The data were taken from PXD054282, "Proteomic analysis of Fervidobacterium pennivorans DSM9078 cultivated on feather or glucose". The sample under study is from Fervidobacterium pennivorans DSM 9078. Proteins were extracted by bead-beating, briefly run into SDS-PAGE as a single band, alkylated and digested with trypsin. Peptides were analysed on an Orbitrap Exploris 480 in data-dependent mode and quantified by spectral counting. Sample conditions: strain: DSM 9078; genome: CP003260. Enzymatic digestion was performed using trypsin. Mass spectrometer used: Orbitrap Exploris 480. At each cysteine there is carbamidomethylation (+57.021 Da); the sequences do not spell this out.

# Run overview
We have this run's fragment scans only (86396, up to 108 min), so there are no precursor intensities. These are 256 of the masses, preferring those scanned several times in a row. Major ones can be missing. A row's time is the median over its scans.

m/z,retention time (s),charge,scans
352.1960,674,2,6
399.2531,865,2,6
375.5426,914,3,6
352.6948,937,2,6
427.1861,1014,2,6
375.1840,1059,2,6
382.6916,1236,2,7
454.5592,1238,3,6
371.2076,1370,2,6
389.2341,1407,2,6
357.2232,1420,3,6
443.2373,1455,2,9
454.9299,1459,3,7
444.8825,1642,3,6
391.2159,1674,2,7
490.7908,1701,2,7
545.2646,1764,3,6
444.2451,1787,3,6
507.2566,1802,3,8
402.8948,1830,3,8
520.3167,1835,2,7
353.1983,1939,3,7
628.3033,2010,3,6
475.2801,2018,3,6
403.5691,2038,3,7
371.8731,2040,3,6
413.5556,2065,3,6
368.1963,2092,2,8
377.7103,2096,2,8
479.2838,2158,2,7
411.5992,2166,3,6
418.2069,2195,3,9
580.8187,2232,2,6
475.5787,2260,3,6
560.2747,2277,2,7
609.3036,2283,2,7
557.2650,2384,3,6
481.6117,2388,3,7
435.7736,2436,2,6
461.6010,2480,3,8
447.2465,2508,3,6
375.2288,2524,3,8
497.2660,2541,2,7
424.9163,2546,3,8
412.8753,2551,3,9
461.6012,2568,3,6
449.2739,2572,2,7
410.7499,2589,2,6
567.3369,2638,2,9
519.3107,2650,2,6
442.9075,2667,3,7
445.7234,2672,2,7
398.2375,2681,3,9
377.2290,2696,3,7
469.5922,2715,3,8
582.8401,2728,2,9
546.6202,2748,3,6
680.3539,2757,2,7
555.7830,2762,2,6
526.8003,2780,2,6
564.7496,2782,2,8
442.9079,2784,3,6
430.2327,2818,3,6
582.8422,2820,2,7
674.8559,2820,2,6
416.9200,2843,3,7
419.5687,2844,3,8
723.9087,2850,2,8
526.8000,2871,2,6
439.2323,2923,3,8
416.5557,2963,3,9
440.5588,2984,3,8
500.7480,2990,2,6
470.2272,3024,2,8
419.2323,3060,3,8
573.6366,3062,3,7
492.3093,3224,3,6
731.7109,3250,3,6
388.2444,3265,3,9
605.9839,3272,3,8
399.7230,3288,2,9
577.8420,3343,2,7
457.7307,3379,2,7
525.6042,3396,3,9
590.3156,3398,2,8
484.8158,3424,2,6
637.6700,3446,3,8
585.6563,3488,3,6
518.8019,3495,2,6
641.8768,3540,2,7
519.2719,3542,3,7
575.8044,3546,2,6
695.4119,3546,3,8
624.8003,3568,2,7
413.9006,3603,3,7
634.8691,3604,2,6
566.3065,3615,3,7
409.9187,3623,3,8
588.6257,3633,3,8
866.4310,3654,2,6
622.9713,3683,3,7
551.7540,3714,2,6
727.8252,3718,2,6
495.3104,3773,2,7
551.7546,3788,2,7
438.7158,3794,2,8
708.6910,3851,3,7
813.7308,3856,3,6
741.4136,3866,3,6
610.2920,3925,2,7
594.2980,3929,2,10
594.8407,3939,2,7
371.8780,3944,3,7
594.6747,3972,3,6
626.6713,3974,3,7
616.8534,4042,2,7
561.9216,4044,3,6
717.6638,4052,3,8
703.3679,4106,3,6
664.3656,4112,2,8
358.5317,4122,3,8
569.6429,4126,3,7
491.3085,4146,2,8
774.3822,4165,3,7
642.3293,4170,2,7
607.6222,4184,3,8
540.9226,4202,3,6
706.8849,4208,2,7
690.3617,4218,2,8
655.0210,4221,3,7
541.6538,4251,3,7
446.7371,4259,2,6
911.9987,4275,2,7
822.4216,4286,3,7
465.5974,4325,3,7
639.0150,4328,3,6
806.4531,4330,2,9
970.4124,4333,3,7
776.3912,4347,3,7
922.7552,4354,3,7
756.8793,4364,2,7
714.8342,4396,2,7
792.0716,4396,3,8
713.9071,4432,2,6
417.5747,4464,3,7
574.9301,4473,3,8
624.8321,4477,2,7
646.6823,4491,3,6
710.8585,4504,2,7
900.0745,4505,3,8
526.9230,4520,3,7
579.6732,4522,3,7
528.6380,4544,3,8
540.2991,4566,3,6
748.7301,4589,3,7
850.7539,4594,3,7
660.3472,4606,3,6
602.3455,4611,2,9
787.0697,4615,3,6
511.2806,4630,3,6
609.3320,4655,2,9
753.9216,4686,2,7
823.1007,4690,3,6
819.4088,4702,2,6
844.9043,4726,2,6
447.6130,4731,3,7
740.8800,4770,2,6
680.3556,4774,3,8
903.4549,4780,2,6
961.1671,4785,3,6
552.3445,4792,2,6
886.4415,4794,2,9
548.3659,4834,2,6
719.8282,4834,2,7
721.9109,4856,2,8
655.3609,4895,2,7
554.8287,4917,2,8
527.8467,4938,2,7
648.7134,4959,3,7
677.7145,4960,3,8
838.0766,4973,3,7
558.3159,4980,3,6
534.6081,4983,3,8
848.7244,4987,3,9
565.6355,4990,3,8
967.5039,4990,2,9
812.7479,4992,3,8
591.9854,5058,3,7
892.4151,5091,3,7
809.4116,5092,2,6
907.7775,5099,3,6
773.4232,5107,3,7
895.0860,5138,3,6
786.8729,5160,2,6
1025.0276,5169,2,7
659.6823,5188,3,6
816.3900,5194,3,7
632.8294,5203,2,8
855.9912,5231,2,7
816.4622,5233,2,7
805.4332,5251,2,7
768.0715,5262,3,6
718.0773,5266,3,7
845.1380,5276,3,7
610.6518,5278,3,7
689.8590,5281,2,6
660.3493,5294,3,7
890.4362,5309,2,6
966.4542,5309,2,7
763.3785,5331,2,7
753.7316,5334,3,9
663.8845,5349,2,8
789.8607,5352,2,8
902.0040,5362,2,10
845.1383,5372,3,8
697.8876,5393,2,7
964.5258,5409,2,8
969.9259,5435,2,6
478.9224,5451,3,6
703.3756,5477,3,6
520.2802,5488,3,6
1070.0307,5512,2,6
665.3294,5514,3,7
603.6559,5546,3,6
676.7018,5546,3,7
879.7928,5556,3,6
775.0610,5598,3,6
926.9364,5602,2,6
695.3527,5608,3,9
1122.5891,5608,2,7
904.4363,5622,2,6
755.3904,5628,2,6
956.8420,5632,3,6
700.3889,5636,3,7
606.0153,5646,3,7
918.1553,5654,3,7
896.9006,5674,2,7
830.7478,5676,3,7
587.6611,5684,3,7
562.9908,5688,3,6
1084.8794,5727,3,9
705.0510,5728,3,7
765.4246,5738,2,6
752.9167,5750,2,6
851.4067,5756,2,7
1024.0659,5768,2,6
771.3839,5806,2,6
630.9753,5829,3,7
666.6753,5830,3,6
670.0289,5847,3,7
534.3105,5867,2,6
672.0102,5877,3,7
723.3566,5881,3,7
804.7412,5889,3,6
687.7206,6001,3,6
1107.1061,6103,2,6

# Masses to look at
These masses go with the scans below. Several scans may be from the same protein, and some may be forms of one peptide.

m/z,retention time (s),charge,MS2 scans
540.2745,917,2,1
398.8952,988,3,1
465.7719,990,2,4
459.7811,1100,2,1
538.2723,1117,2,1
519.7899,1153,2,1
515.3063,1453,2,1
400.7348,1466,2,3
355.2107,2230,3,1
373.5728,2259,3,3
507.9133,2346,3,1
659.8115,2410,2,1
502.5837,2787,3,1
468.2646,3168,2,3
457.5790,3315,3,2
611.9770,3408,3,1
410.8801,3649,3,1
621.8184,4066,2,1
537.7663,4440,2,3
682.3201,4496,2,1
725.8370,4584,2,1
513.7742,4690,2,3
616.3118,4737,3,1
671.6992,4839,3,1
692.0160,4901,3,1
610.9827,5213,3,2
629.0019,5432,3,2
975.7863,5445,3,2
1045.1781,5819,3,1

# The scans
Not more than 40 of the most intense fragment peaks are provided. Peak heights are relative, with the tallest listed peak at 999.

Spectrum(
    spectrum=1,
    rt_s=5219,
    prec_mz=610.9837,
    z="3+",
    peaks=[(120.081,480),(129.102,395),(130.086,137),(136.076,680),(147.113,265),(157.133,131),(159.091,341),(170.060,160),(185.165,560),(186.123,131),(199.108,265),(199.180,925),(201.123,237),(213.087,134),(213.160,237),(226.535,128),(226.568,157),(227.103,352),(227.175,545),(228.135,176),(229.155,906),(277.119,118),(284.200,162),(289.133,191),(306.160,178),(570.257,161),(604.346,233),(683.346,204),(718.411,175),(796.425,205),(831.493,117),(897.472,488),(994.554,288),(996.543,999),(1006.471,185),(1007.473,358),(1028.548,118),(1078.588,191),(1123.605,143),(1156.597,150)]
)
Annotated peaks: 120.08 (F immonium); 129.10 (y1-18); 130.09 (y1-17); 147.11 (y1); 159.09 (W immonium); 306.16 (a2); 604.35 (y5); 1028.55 (y9); 1156.60 (y11)
Proposed peptide: WFEVLGAGMVHPNVFK (90%)
Probable second peptide in the scan: IIVTLLYEMK, charge 2, m/z 611.86; its peaks: 227.18 (b2); 570.26 (y4); 683.35 (y5); 796.43 (y6); 897.47 (y7); 996.54 (y8)

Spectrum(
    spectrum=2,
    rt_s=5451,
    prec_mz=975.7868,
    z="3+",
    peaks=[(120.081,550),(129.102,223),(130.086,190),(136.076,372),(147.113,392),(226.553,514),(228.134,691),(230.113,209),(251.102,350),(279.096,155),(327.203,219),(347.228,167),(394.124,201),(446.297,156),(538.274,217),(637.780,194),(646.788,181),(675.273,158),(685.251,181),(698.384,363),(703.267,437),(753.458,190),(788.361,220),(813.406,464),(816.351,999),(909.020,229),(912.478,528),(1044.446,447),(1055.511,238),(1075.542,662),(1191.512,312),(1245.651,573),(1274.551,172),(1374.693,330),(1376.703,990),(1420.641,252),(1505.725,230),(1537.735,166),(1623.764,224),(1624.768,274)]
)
Annotated peaks: 120.08 (F immonium); 129.10 (y1-18); 130.09 (y1-17); 136.08 (Y immonium); 147.11 (y1); 230.11 (int. TQ); 251.10 (a2); 279.10 (b2); 347.23 (y3); 394.12 (b3); 446.30 (y4); 538.27 (y9^2+); 637.78 (b11-18^2+); 646.79 (b11^2+); 675.27 (a6); 685.25 (b6-18); 698.38 (y6); 703.27 (b6); 788.36 (a7); 813.41 (y7); 816.35 (b7); 912.48 (y8); 1044.45 (b9); 1055.51 (y18^2+); 1075.54 (y9); 1191.51 (b10); 1245.65 (y11); 1274.55 (b11-18); 1374.69 (y12); 1505.73 (y13)
Proposed peptide: DYDATHLPMFTQMEGLYVDHDVTVK (99%)

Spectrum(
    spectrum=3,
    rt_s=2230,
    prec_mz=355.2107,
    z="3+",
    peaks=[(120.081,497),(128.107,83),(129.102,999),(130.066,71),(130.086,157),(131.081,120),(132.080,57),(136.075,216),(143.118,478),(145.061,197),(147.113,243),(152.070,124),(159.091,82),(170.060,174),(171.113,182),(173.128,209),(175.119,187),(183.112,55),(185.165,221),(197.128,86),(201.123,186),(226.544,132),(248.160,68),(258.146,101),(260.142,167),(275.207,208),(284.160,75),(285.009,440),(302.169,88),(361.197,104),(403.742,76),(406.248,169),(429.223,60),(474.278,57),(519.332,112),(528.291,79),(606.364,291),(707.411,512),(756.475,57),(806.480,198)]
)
Annotated peaks: 129.10 (y1-18); 130.09 (y1-17); 145.06 (b2); 147.11 (y1); 258.15 (b3); 275.21 (y2); 284.16 (int. TSL-18); 302.17 (int. TSL); 403.74 (y7^2+); 406.25 (y3); 519.33 (y4); 606.36 (y5); 707.41 (y6); 806.48 (y7)
Proposed peptide: SGIVTSLMKK (99%)

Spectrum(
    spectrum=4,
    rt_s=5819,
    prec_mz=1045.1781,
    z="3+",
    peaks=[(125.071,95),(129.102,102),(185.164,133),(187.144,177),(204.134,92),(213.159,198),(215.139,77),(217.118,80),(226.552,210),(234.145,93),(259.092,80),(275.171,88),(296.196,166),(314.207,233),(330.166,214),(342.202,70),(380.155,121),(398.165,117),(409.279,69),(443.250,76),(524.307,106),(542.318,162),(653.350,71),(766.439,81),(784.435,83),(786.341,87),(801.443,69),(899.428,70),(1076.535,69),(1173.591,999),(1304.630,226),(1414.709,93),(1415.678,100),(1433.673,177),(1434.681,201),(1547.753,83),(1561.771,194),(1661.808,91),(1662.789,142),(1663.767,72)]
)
Annotated peaks: 129.10 (y1-18); 217.12 (y2-17); 234.15 (y2); 1076.54 (b20-18^2+)
Proposed peptide: VSGYSGYSEELKSILENAKNEISNATDSK (60%); other (40%)

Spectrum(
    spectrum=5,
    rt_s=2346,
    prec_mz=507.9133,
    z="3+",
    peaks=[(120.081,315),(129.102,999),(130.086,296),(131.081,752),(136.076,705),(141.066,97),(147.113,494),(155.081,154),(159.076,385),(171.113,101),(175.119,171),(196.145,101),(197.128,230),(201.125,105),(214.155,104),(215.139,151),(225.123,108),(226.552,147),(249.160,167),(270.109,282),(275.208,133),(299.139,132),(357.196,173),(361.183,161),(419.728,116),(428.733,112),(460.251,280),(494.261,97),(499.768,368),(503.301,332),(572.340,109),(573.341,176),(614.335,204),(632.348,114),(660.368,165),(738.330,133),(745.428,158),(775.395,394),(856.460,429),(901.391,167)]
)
Annotated peaks: 129.10 (y1-18); 130.09 (y1-17); 136.08 (Y immonium); 147.11 (y1); 215.14 (y4-17^2+); 270.11 (b3-64)
Proposed peptide: M[+15.9949]EGLYVDHDVTVK (30%); MEGLYVDH[+15.9949]DVTVK (5%); other (65%)
Localization is not certain.

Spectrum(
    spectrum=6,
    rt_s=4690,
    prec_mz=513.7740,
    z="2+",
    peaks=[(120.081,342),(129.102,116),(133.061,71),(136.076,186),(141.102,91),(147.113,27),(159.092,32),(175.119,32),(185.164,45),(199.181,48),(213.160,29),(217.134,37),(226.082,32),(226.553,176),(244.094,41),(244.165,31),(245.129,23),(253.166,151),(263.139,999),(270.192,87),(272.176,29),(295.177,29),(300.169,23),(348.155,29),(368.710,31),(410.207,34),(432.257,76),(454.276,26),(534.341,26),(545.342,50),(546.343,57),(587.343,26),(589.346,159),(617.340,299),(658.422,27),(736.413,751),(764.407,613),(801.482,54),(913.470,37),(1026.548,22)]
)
Annotated peaks: 120.08 (F immonium); 136.08 (Y immonium); 245.13 (y2-18); 253.17 (b2-17); 263.14 (y2); 270.19 (b2); 300.17 (b5-18^2+); 348.16 (int. PSY); 410.21 (y3); 454.28 (b4); 589.35 (a5); 617.34 (b5); 736.41 (a6); 764.41 (b6)
Proposed peptide: LRPSYFPF (99%)

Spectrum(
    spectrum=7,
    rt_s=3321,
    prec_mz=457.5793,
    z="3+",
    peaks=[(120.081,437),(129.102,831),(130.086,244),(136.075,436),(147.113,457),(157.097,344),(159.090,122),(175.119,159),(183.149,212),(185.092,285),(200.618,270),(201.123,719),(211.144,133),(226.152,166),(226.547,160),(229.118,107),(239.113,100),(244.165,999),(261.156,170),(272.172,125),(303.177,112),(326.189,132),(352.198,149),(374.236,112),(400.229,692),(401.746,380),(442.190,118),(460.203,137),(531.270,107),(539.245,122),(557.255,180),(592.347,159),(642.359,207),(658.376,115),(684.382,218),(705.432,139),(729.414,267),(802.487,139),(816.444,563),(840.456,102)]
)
Annotated peaks: 159.09 (W immonium); 175.12 (y1); 200.62 (y4^2+); 303.18 (y3); 400.23 (y4); 531.27 (y5); 642.36 (b5); 840.46 (b7)
Proposed peptide: KLWVDPTMPGAR (90%)

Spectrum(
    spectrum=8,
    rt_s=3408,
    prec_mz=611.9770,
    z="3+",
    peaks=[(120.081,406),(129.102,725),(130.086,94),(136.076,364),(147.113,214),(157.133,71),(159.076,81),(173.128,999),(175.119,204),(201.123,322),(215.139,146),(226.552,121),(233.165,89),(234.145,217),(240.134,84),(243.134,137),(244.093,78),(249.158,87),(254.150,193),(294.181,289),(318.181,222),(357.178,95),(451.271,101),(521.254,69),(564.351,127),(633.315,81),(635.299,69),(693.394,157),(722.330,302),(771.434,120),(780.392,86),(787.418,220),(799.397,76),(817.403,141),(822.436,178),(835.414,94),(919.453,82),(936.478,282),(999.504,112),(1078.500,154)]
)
Annotated peaks: 129.10 (y1-18); 130.09 (y1-17); 147.11 (y1); 173.13 (a2); 201.12 (b2); 234.15 (y2); 357.18 (int. LEN); 521.25 (y5); 635.30 (y6); 722.33 (y7); 817.40 (y15^2+); 835.41 (y8); 999.50 (b9); 1078.50 (y10)
Proposed peptide: SILENAKNEISNATDSK (99%)

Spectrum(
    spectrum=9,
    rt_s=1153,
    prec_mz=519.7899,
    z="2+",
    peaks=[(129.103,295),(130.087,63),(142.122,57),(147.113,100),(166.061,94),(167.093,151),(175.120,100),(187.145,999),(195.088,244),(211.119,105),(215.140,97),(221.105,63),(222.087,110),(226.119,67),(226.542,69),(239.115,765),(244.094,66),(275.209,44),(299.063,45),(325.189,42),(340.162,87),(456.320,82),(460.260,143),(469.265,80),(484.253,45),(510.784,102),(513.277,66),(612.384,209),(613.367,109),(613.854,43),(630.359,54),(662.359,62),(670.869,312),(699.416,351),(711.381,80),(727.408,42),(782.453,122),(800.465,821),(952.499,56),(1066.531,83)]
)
Annotated peaks: 175.12 (y1); 211.12 (a2); 221.11 (b2-18); 239.12 (b2); 325.19 (int. PVQ); 340.16 (b3); 460.26 (y8-18^2+); 469.27 (y8^2+); 510.78 (p-18^2+); 612.38 (y5); 699.42 (y6); 782.45 (y7-18); 800.47 (y7)
Proposed peptide: THTSPVQIR (99%)

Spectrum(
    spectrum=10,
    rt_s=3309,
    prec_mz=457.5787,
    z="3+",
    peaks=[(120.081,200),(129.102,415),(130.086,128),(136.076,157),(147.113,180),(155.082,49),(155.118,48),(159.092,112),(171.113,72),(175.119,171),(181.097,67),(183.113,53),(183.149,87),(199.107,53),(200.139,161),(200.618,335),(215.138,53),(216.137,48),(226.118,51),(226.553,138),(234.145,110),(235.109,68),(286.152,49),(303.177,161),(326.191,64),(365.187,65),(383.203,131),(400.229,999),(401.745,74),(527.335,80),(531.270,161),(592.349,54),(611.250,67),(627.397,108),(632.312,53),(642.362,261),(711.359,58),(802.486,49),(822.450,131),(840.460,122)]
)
Same precursor as scan 7 and at about the same time. Shared peaks include that scan's b5, b7, y1, y3, y4, y4^2+ and y5.
Annotated peaks: 155.08 (int. PG); 159.09 (W immonium); 171.11 (int. PT-28); 175.12 (y1); 181.10 (int. PT-18); 199.11 (int. PT); 200.62 (y4^2+); 226.12 (int. PGA); 286.15 (y3-17); 303.18 (y3); 365.19 (y7^2+); 383.20 (y4-17); 400.23 (y4); 527.34 (b4); 531.27 (y5); 632.31 (y6); 642.36 (b5); 711.36 (y7-18); 822.45 (b7-18); 840.46 (b7)
Proposed peptide: KLWVDPTMPGAR (99%)

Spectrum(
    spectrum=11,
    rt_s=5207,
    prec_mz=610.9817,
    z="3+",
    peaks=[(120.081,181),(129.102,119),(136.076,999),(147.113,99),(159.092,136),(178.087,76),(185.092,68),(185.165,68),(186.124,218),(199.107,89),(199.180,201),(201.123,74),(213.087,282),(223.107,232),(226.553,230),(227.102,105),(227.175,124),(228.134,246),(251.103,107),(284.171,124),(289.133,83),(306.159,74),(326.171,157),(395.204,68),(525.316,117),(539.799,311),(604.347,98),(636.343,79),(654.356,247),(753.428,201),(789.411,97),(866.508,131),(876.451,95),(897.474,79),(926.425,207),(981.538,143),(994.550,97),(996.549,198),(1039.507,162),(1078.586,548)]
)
Annotated peaks: 120.08 (F immonium); 129.10 (y1-18); 147.11 (y1); 159.09 (W immonium); 306.16 (a2); 604.35 (y5)
Proposed peptide: WFEVLGAGMVHPNVFK (60%); other (40%)

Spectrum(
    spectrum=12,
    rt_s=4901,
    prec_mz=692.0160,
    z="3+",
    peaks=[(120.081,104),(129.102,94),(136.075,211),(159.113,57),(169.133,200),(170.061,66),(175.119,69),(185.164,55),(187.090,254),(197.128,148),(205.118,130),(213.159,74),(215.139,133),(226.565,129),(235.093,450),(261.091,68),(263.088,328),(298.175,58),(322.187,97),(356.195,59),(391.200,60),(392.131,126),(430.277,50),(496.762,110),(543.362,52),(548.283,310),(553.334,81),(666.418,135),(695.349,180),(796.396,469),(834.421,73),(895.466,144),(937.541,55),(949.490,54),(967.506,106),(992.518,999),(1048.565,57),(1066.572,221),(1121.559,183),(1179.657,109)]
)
Annotated peaks: 129.10 (y1-18); 136.08 (Y immonium); 159.11 (a2); 834.42 (y15^2+)
Proposed peptide: VSGYSGYSEELKSILENAK (60%); other (40%)

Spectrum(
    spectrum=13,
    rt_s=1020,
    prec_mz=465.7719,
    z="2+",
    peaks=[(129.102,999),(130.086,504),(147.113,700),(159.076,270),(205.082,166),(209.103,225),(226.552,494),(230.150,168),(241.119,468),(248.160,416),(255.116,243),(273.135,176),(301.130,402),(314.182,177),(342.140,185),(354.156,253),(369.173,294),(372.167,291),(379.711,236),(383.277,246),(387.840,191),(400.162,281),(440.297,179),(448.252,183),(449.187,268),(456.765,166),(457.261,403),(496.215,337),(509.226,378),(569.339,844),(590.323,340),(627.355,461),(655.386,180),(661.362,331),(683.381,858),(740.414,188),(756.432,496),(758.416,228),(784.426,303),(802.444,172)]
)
Annotated peaks: 129.10 (y1-18); 130.09 (y1-17); 147.11 (y1); 230.15 (y2-18); 248.16 (y2); 383.28 (b3); 440.30 (b4); 456.77 (p-18^2+); 457.26 (p-17^2+); 569.34 (b5); 655.39 (a6); 683.38 (b6); 756.43 (y7-18); 784.43 (b7)
Proposed peptide: RLLGENTK (99%)

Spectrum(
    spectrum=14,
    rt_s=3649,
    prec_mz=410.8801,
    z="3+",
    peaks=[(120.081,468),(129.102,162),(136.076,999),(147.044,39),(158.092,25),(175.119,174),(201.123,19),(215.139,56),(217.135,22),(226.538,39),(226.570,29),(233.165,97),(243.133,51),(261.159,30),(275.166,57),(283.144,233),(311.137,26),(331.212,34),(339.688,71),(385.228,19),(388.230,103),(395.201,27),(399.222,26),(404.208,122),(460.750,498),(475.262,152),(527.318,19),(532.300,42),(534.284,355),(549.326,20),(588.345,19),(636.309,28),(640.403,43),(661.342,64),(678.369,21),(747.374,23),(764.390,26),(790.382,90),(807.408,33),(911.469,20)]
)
Annotated peaks: 120.08 (F immonium); 136.08 (Y immonium); 158.09 (y1-17); 175.12 (y1); 215.14 (int. LE-28); 233.17 (int. FL-28); 243.13 (int. LE); 261.16 (int. FL); 275.17 (y4^2+); 283.14 (a2); 311.14 (b2); 339.69 (y5^2+); 385.23 (y3-17); 395.20 (y6-18^2+); 404.21 (y6^2+); 460.75 (y7^2+); 532.30 (y4-17); 534.28 (y8^2+); 549.33 (y4); 661.34 (y5-17); 678.37 (y5); 790.38 (y6-17); 807.41 (y6)
Proposed peptide: YFLEEFARR (99%)
Probable second peptide in the scan: IKLGLDLSGGVR, charge 3, m/z 409.92; its peaks: 388.23 (y4); 475.26 (y5); 588.35 (y6); 640.40 (b6)

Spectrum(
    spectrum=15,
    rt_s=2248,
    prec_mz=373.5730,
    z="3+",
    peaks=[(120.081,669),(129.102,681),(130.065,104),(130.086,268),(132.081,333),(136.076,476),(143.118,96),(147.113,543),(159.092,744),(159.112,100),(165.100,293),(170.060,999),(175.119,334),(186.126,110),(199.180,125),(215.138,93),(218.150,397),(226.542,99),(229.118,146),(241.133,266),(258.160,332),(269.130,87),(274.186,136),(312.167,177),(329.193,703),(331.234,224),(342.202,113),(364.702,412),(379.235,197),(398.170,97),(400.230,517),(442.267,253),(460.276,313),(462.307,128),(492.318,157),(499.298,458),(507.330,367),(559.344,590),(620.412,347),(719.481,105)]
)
Annotated peaks: 165.10 (y3^2+); 175.12 (y1); 312.17 (y3-17); 329.19 (y3); 379.24 (int. PPLA); 400.23 (y4); 492.32 (int. PPLAI); 499.30 (y5); 507.33 (b5); 620.41 (b6); 719.48 (b7)
Proposed peptide: KPPLAIVAPGR (99%)

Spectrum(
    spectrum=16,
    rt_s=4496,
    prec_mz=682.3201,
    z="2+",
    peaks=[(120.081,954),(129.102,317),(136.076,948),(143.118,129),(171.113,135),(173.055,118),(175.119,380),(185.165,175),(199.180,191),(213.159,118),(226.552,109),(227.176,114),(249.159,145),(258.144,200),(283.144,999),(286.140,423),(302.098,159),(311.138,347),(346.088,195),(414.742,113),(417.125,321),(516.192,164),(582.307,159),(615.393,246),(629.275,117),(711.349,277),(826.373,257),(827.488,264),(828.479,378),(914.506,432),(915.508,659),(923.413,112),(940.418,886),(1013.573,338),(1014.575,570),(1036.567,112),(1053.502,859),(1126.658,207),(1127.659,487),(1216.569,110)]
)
Annotated peaks: 120.08 (F immonium); 136.08 (Y immonium); 175.12 (y1); 283.14 (a2); 311.14 (b2); 582.31 (y4); 711.35 (y5); 826.37 (y6); 940.42 (y7); 1053.50 (y8); 1216.57 (y9)
Proposed peptide: FYINDEYMLR (99%)

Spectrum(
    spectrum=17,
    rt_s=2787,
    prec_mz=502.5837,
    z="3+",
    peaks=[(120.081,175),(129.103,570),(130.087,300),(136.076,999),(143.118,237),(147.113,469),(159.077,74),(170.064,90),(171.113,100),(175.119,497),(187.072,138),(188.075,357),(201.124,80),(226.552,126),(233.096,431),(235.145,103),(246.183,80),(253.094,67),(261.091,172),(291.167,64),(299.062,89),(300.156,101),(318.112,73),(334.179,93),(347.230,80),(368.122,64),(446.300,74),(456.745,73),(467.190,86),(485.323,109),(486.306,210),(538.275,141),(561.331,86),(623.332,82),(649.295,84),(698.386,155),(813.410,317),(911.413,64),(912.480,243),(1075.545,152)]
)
Compared with scan 2, this peptide measures about 1419.61 Da lighter. Shared peaks include scan 2's y1, y3, y4, y6, y7, y8, y9 and y9^2+.
Annotated peaks: 129.10 (y1-18); 130.09 (y1-17); 136.08 (Y immonium); 143.12 (int. GL-28); 147.11 (y1); 159.08 (int. EG-28); 171.11 (int. GL); 187.07 (int. EG); 201.12 (int. VT); 233.10 (a2); 246.18 (y2); 253.09 (int. DH); 261.09 (b2); 300.16 (int. EGL); 318.11 (b3); 334.18 (int. GLY); 347.23 (y3); 368.12 (int. DHD); 446.30 (y4); 456.75 (y8^2+); 467.19 (int. VDHD); 538.28 (y9^2+); 561.33 (y5); 623.33 (y11^2+); 698.39 (y6); 813.41 (y7); 912.48 (y8); 1075.55 (y9)
Proposed peptide: MEGLYVDHDVTVK (99%)

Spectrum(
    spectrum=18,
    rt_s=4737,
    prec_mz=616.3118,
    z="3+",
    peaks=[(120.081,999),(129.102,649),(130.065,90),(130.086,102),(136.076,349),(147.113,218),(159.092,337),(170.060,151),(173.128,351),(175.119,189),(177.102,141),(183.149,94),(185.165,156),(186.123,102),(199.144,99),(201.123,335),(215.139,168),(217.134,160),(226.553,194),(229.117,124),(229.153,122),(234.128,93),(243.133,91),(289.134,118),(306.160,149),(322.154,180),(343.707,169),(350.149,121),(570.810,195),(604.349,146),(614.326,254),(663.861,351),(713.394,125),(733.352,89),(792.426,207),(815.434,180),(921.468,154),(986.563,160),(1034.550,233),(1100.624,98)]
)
Annotated peaks: 120.08 (F immonium); 129.10 (y1-18); 130.09 (y1-17); 147.11 (y1); 159.09 (W immonium); 306.16 (a2); 604.35 (y5)
Proposed peptide: WFEVLGAGM[+15.9949]VHPNVFK (60%); other (40%)

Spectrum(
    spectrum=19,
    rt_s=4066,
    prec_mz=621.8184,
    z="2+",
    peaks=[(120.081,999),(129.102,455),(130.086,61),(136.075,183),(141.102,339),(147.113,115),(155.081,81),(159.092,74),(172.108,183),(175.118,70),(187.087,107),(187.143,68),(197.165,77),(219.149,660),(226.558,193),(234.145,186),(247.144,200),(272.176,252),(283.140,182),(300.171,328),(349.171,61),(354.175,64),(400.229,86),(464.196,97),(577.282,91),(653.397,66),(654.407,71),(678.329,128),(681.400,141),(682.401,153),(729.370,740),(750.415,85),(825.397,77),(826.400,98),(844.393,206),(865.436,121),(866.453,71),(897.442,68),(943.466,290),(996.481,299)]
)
Annotated peaks: 159.09 (W immonium); 175.12 (y1); 272.18 (a2); 300.17 (b2); 400.23 (y4); 729.37 (y7); 825.40 (b7-18); 844.39 (y8); 943.47 (y9)
Proposed peptide: LWVDPTMPGAR (99%)
Probable second peptide in the scan: KIYYIPGQAFTIDDSK, charge 3, m/z 620.32; its peaks: 147.11 (y1); 234.15 (y2); 349.17 (y3); 464.20 (y4); 577.28 (y5); 678.33 (y6); 681.40 (b5)

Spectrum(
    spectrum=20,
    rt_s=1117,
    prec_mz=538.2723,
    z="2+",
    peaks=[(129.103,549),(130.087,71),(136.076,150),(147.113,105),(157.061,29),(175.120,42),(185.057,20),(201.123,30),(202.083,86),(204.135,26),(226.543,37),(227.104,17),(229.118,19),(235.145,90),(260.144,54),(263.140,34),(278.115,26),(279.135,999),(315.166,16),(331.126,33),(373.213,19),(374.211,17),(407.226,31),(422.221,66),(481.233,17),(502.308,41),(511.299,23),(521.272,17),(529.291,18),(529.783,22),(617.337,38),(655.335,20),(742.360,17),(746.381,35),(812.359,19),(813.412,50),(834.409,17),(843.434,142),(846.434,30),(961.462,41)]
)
Annotated peaks: 129.10 (y1-18); 130.09 (y1-17); 136.08 (Y immonium); 147.11 (y1); 235.15 (a2); 263.14 (b2); 812.36 (b7-18); 813.41 (y7)
Proposed peptide: YVDHDVTVK (25%); LDELRDEGK picked at isotope +1 (20%); other (55%)
The fragments do not clearly separate these candidates.

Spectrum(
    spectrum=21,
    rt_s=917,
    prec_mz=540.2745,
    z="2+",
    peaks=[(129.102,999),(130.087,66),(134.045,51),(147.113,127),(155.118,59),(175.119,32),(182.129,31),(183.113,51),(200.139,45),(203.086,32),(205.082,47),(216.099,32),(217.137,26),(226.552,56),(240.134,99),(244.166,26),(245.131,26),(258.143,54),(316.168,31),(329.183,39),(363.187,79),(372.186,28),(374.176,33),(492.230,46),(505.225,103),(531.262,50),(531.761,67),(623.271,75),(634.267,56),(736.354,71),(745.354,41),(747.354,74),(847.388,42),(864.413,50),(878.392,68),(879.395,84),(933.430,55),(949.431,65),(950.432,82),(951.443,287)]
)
Annotated peaks: 129.10 (y1-18); 130.09 (y1-17); 147.11 (y1); 258.14 (y2-18); 329.18 (int. SQL); 363.19 (y3); 374.18 (int. LME); 492.23 (y4); 531.76 (p-17^2+); 623.27 (y5); 736.35 (y6); 847.39 (y7-17); 864.41 (y7); 933.43 (b8); 951.44 (y8)
Proposed peptide: KSQLMESEK (99%)

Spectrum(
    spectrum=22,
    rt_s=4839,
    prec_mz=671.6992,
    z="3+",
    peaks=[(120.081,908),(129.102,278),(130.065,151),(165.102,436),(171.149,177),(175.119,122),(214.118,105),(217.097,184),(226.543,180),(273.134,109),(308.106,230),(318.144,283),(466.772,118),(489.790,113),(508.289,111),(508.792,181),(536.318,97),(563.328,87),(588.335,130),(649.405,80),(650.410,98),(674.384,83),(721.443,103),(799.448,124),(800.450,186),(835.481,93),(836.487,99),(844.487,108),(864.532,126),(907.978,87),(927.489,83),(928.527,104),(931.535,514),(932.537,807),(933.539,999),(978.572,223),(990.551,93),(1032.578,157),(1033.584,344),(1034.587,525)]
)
Annotated peaks: 129.10 (y1-18); 171.15 (a2); 674.38 (y5); 844.49 (y7); 907.98 (y15^2+); 927.49 (b8)
Proposed peptide: VVNELKDEIEGLLEERK (90%)
Probable second peptide in the scan: FCTPNALFTLR, charge 2, m/z 670.34; its peaks: 175.12 (y1); 308.11 (b2); 536.32 (y4); 649.41 (y5); 931.54 (y8); 1032.58 (y9)

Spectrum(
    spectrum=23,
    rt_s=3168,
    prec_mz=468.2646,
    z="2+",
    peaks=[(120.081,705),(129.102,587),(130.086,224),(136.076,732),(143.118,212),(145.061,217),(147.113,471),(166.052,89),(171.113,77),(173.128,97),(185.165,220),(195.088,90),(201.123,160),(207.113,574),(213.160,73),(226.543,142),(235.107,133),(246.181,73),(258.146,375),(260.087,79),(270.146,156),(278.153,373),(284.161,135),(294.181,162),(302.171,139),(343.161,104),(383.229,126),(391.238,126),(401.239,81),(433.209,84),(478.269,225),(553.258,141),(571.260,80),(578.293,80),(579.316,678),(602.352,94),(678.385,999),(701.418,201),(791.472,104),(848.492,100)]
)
Compared with scan 3, this peptide measures about 128.10 Da lighter. The peaks in common include that scan's b2, b3 and y1. Shifted by that mass: scan 3's y3 to 278.15 (y2 here), y4 to 391.24 (y3 here), y5 to 478.27 (y4 here), y6 to 579.32 (y5 here), y7 to 678.39 (y6 here).
Annotated peaks: 129.10 (y1-18); 130.09 (y1-17); 143.12 (int. GI-28); 145.06 (b2); 147.11 (y1); 171.11 (int. GI); 173.13 (int. VT-28); 185.17 (int. IV-28); 201.12 (int. VT); 213.16 (int. IV); 258.15 (b3); 278.15 (y2); 284.16 (int. TSL-18); 302.17 (int. TSL); 391.24 (y3); 401.24 (int. IVTS); 433.21 (int. TSLM); 478.27 (y4); 579.32 (y5); 678.39 (y6); 791.47 (y7); 848.49 (y8)
Proposed peptide: SGIVTSLMK (99%)

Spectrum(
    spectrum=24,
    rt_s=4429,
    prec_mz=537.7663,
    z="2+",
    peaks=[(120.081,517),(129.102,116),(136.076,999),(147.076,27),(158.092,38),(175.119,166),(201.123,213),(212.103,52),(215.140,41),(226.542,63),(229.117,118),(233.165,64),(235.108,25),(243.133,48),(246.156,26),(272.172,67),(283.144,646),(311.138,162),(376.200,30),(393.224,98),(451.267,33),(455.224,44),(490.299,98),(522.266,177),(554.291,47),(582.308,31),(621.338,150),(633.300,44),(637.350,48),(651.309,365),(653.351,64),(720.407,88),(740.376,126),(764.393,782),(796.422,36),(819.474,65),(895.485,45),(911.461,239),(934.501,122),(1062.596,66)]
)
Against scan 14, the neutral mass is about 156.10 Da lighter. Recurring here: scan 14's b2 and y1. Moved by the same mass: scan 14's y4 to 393.22 (y3 here), y5 to 522.27 (y4 here), y6 to 651.31 (y5 here).
Annotated peaks: 120.08 (F immonium); 136.08 (Y immonium); 158.09 (y1-17); 175.12 (y1); 215.14 (int. LE-28); 243.13 (int. LE); 246.16 (y2); 283.14 (a2); 311.14 (b2); 376.20 (y3-17); 393.22 (y3); 522.27 (y4); 633.30 (y5-18); 651.31 (y5); 764.39 (y6); 911.46 (y7)
Proposed peptide: YFLEEFAR (99%)

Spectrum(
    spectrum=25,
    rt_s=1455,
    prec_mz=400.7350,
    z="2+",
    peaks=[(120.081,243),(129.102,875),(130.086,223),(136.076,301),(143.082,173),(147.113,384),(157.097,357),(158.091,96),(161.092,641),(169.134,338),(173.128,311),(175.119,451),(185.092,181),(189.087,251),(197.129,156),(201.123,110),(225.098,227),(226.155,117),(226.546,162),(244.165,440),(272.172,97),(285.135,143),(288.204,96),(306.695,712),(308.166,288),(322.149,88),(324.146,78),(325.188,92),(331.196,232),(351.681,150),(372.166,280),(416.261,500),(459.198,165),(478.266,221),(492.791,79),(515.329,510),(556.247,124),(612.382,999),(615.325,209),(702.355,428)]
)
Annotated peaks: 158.09 (y1-17); 161.09 (a2); 175.12 (y1); 189.09 (b2); 288.20 (y2); 306.70 (y5^2+); 325.19 (int. PVQ); 416.26 (y3); 515.33 (y4); 612.38 (y5)
Proposed peptide: TSPVQIR (99%)

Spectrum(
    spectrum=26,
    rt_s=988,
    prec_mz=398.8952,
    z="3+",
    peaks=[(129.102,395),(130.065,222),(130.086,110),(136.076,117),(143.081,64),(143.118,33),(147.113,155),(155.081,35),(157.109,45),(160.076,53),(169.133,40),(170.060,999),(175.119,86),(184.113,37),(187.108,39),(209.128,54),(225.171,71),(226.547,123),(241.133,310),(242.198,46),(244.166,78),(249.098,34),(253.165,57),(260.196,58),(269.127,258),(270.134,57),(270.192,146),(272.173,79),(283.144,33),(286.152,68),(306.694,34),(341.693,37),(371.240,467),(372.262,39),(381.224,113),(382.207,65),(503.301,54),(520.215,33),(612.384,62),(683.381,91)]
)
Annotated peaks: none
Proposed peptide: unknown

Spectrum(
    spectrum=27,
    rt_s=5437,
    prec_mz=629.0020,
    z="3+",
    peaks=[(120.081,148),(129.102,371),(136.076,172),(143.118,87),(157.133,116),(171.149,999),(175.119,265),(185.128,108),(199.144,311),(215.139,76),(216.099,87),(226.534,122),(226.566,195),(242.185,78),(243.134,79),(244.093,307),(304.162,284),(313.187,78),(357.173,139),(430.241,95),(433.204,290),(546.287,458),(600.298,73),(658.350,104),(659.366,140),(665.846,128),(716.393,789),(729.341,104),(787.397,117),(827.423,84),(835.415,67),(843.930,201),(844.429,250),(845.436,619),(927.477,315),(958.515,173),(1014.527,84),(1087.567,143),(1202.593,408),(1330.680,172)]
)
Relative to scan 22, this peptide measures about 128.09 Da lighter. Shared peaks include scan 22's b8. Shifted by that mass, divided by the ion's charge: scan 22's y5 to 546.29 (y4 here), y7 to 716.39 (y6 here), y15^2+ to 843.93 (y14^2+ here).
Annotated peaks: 171.15 (a2); 175.12 (y1); 199.14 (b2); 215.14 (int. EL-28); 216.10 (int. NE-28); 242.19 (int. LK); 243.13 (int. EL); 244.09 (int. NE); 304.16 (y2); 313.19 (b3); 357.17 (int. NEL); 433.20 (y3); 546.29 (y4); 659.37 (y5); 665.85 (y11^2+); 716.39 (y6); 827.42 (y7-18); 835.42 (y14-17^2+); 843.93 (y14^2+); 844.43 (y14^2+ 13C); 845.44 (y7); 927.48 (b8); 958.52 (y8); 1087.57 (y9); 1202.59 (y10); 1330.68 (y11)
Proposed peptide: VVNELKDEIEGLLEER (99%)

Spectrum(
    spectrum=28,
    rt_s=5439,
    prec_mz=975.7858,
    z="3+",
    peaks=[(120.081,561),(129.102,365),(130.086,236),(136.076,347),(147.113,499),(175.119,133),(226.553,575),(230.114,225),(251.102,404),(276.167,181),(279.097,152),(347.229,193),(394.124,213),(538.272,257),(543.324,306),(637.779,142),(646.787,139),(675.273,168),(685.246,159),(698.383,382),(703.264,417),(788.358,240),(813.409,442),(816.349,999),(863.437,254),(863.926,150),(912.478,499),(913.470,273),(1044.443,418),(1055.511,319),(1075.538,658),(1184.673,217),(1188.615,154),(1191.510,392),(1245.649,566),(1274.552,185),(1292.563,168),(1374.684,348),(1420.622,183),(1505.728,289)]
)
Same precursor as scan 2 and at about the same time. Shared peaks include scan 2's y7, y8, y9, y9^2+, y11, y12, y13 and y18^2+.
Annotated peaks: 120.08 (F immonium); 129.10 (y1-18); 130.09 (y1-17); 136.08 (Y immonium); 147.11 (y1); 230.11 (int. TQ); 251.10 (a2); 279.10 (b2); 347.23 (y3); 394.12 (b3); 538.27 (y9^2+); 637.78 (b11-18^2+); 646.79 (b11^2+); 675.27 (a6); 685.25 (b6-18); 698.38 (y6); 703.26 (b6); 788.36 (a7); 813.41 (y7); 816.35 (b7); 912.48 (y8); 1044.44 (b9); 1055.51 (y18^2+); 1075.54 (y9); 1188.62 (y10); 1191.51 (b10); 1245.65 (y11); 1274.55 (b11-18); 1292.56 (b11); 1374.68 (y12); 1420.62 (b12); 1505.73 (y13)
Proposed peptide: DYDATHLPMFTQMEGLYVDHDVTVK (99%)

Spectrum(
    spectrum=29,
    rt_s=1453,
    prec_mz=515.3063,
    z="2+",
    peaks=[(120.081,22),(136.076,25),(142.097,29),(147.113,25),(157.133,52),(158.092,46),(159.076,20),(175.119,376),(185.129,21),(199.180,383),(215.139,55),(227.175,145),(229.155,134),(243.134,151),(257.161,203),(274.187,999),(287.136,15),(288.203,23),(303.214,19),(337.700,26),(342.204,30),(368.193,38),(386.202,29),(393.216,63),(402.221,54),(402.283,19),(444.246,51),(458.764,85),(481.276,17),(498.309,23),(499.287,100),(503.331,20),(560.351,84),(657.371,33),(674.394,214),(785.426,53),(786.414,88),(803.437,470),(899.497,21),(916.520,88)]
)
Annotated peaks: 158.09 (y1-17); 175.12 (y1); 199.18 (a2); 215.14 (int. LE-28); 227.18 (b2); 243.13 (int. LE); 257.16 (y2-17); 274.19 (y2); 337.70 (y6^2+); 393.22 (y7-18^2+); 402.22 (y7^2+); 402.28 (y3); 458.76 (y8^2+); 503.33 (y4); 657.37 (y6-17); 674.39 (y6); 785.43 (y7-18); 786.41 (y7-17); 803.44 (y7); 899.50 (y8-17); 916.52 (y8)
Proposed peptide: LLEGNTKVR (65%); LLGENTKVR (10%); other (25%)
The peaks leave doubt about the order of one residue pair.

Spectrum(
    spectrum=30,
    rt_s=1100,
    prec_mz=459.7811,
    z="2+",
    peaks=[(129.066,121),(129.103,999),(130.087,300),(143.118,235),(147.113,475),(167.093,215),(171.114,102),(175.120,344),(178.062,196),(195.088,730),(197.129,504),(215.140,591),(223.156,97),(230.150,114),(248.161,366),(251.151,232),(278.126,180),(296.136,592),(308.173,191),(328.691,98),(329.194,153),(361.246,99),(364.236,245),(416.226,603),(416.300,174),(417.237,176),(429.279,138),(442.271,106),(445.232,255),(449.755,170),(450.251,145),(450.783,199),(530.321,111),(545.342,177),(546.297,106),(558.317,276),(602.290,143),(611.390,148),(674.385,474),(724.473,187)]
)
Annotated peaks: 129.10 (y1-18); 130.09 (y1-17); 147.11 (y1); 167.09 (a2); 195.09 (b2); 230.15 (y2-18); 248.16 (y2); 308.17 (b3); 361.25 (y3); 364.24 (int. LHI); 417.24 (a4); 445.23 (b4); 530.32 (a5); 558.32 (b5); 611.39 (y5); 724.47 (y6)
Proposed peptide: GHLHIITK (99%)

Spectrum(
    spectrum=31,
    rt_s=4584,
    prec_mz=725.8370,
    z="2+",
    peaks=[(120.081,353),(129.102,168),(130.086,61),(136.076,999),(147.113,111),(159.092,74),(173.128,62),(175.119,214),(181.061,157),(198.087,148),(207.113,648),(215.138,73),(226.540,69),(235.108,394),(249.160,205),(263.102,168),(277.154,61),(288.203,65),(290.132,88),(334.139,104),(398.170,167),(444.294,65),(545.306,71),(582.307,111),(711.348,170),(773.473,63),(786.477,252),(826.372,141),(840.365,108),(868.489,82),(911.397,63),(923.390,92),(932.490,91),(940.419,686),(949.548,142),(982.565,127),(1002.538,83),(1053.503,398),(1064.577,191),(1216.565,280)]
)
Relative to scan 16, this peptide measures about 87.03 Da heavier. The peaks in common include scan 16's y1, y4, y5, y6, y7, y8 and y9. Shifted by that mass: that scan's b2 to 398.17 (b3 here).
Annotated peaks: 120.08 (F immonium); 136.08 (Y immonium); 175.12 (y1); 207.11 (a2); 235.11 (b2); 249.16 (int. YI-28); 277.15 (int. YI); 288.20 (y2); 398.17 (b3); 582.31 (y4); 711.35 (y5); 826.37 (y6); 923.39 (y7-17); 940.42 (y7); 1053.50 (y8); 1216.57 (y9)
Proposed peptide: SFYINDEYMLR (99%)

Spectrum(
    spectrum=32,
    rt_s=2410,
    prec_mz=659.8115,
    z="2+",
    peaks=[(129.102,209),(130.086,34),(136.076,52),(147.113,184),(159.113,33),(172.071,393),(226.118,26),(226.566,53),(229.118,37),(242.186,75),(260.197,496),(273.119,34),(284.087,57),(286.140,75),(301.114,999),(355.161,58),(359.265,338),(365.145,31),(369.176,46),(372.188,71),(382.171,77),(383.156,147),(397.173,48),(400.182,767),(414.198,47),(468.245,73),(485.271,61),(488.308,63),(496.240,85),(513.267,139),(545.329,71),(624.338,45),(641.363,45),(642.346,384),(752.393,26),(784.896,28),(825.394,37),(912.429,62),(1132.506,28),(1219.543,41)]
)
Annotated peaks: 129.10 (y1-18); 130.09 (y1-17); 136.08 (Y immonium); 147.11 (y1); 159.11 (a2); 226.12 (b3-18); 242.19 (y2-18); 260.20 (y2); 825.39 (y7); 912.43 (y8); 1132.51 (y10); 1219.54 (y11)
Proposed peptide: VSGYSGYSEELK (99%)

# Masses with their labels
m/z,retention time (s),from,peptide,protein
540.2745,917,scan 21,KSQLMESEK,pheS
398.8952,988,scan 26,no label,-
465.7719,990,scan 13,RLLGENTK,pheS
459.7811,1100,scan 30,GHLHIITK,pheS
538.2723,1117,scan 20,YVDHDVTVK (only a guess),"pheS, if the peptide is right"
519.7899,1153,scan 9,THTSPVQIR,pheS
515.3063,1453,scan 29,LLEGNTKVR (uncertain),-
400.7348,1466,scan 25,TSPVQIR,pheS
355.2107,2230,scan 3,SGIVTSLMKK,pheS
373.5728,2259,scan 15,KPPLAIVAPGR,pheS
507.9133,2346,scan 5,M[+15.9949]EGLYVDHDVTVK (only a guess),"pheS, if the peptide is right"
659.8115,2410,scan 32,VSGYSGYSEELK,pheS
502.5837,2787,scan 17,MEGLYVDHDVTVK,pheS
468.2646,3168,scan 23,SGIVTSLMK,pheS
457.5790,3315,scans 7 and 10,KLWVDPTMPGAR,pheS
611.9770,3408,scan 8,SILENAKNEISNATDSK,pheS
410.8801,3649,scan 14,YFLEEFARR,pheS
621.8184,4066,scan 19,LWVDPTMPGAR,pheS
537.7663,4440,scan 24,YFLEEFAR,pheS
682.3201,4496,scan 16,FYINDEYMLR,pheS
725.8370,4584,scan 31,SFYINDEYMLR,pheS
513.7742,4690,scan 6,LRPSYFPF,pheS
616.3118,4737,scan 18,WFEVLGAGM[+15.9949]VHPNVFK (uncertain),"pheS, if the peptide is right"
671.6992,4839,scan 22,VVNELKDEIEGLLEERK,pheS
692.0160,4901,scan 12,VSGYSGYSEELKSILENAK (uncertain),"pheS, if the peptide is right"
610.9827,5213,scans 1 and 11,WFEVLGAGMVHPNVFK,pheS
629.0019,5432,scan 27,VVNELKDEIEGLLEER,pheS
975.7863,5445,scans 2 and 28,DYDATHLPMFTQMEGLYVDHDVTVK,pheS
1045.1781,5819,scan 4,VSGYSGYSEELKSILENAKNEISNATDSK (uncertain),"pheS, if the peptide is right"

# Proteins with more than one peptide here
- Scans 1, 2, 3, 6, 7, 8, 9, 10, 13, 14, 15, 16, 17, 19, 21, 22, 23, 24, 25, 27, 28, 30, 31 and 32: 22 peptides of Phenylalanine--tRNA ligase alpha subunit (pheS, H9UCV2). These scans cover residues 2-30, 43-52, 67-91, 97-108, 112-119, 165-184, 190-200, 205-229, 233-248, 251-258 and 273-288 of its 333 residues. Scans 4, 5, 11, 12, 18 and 20 may belong here too.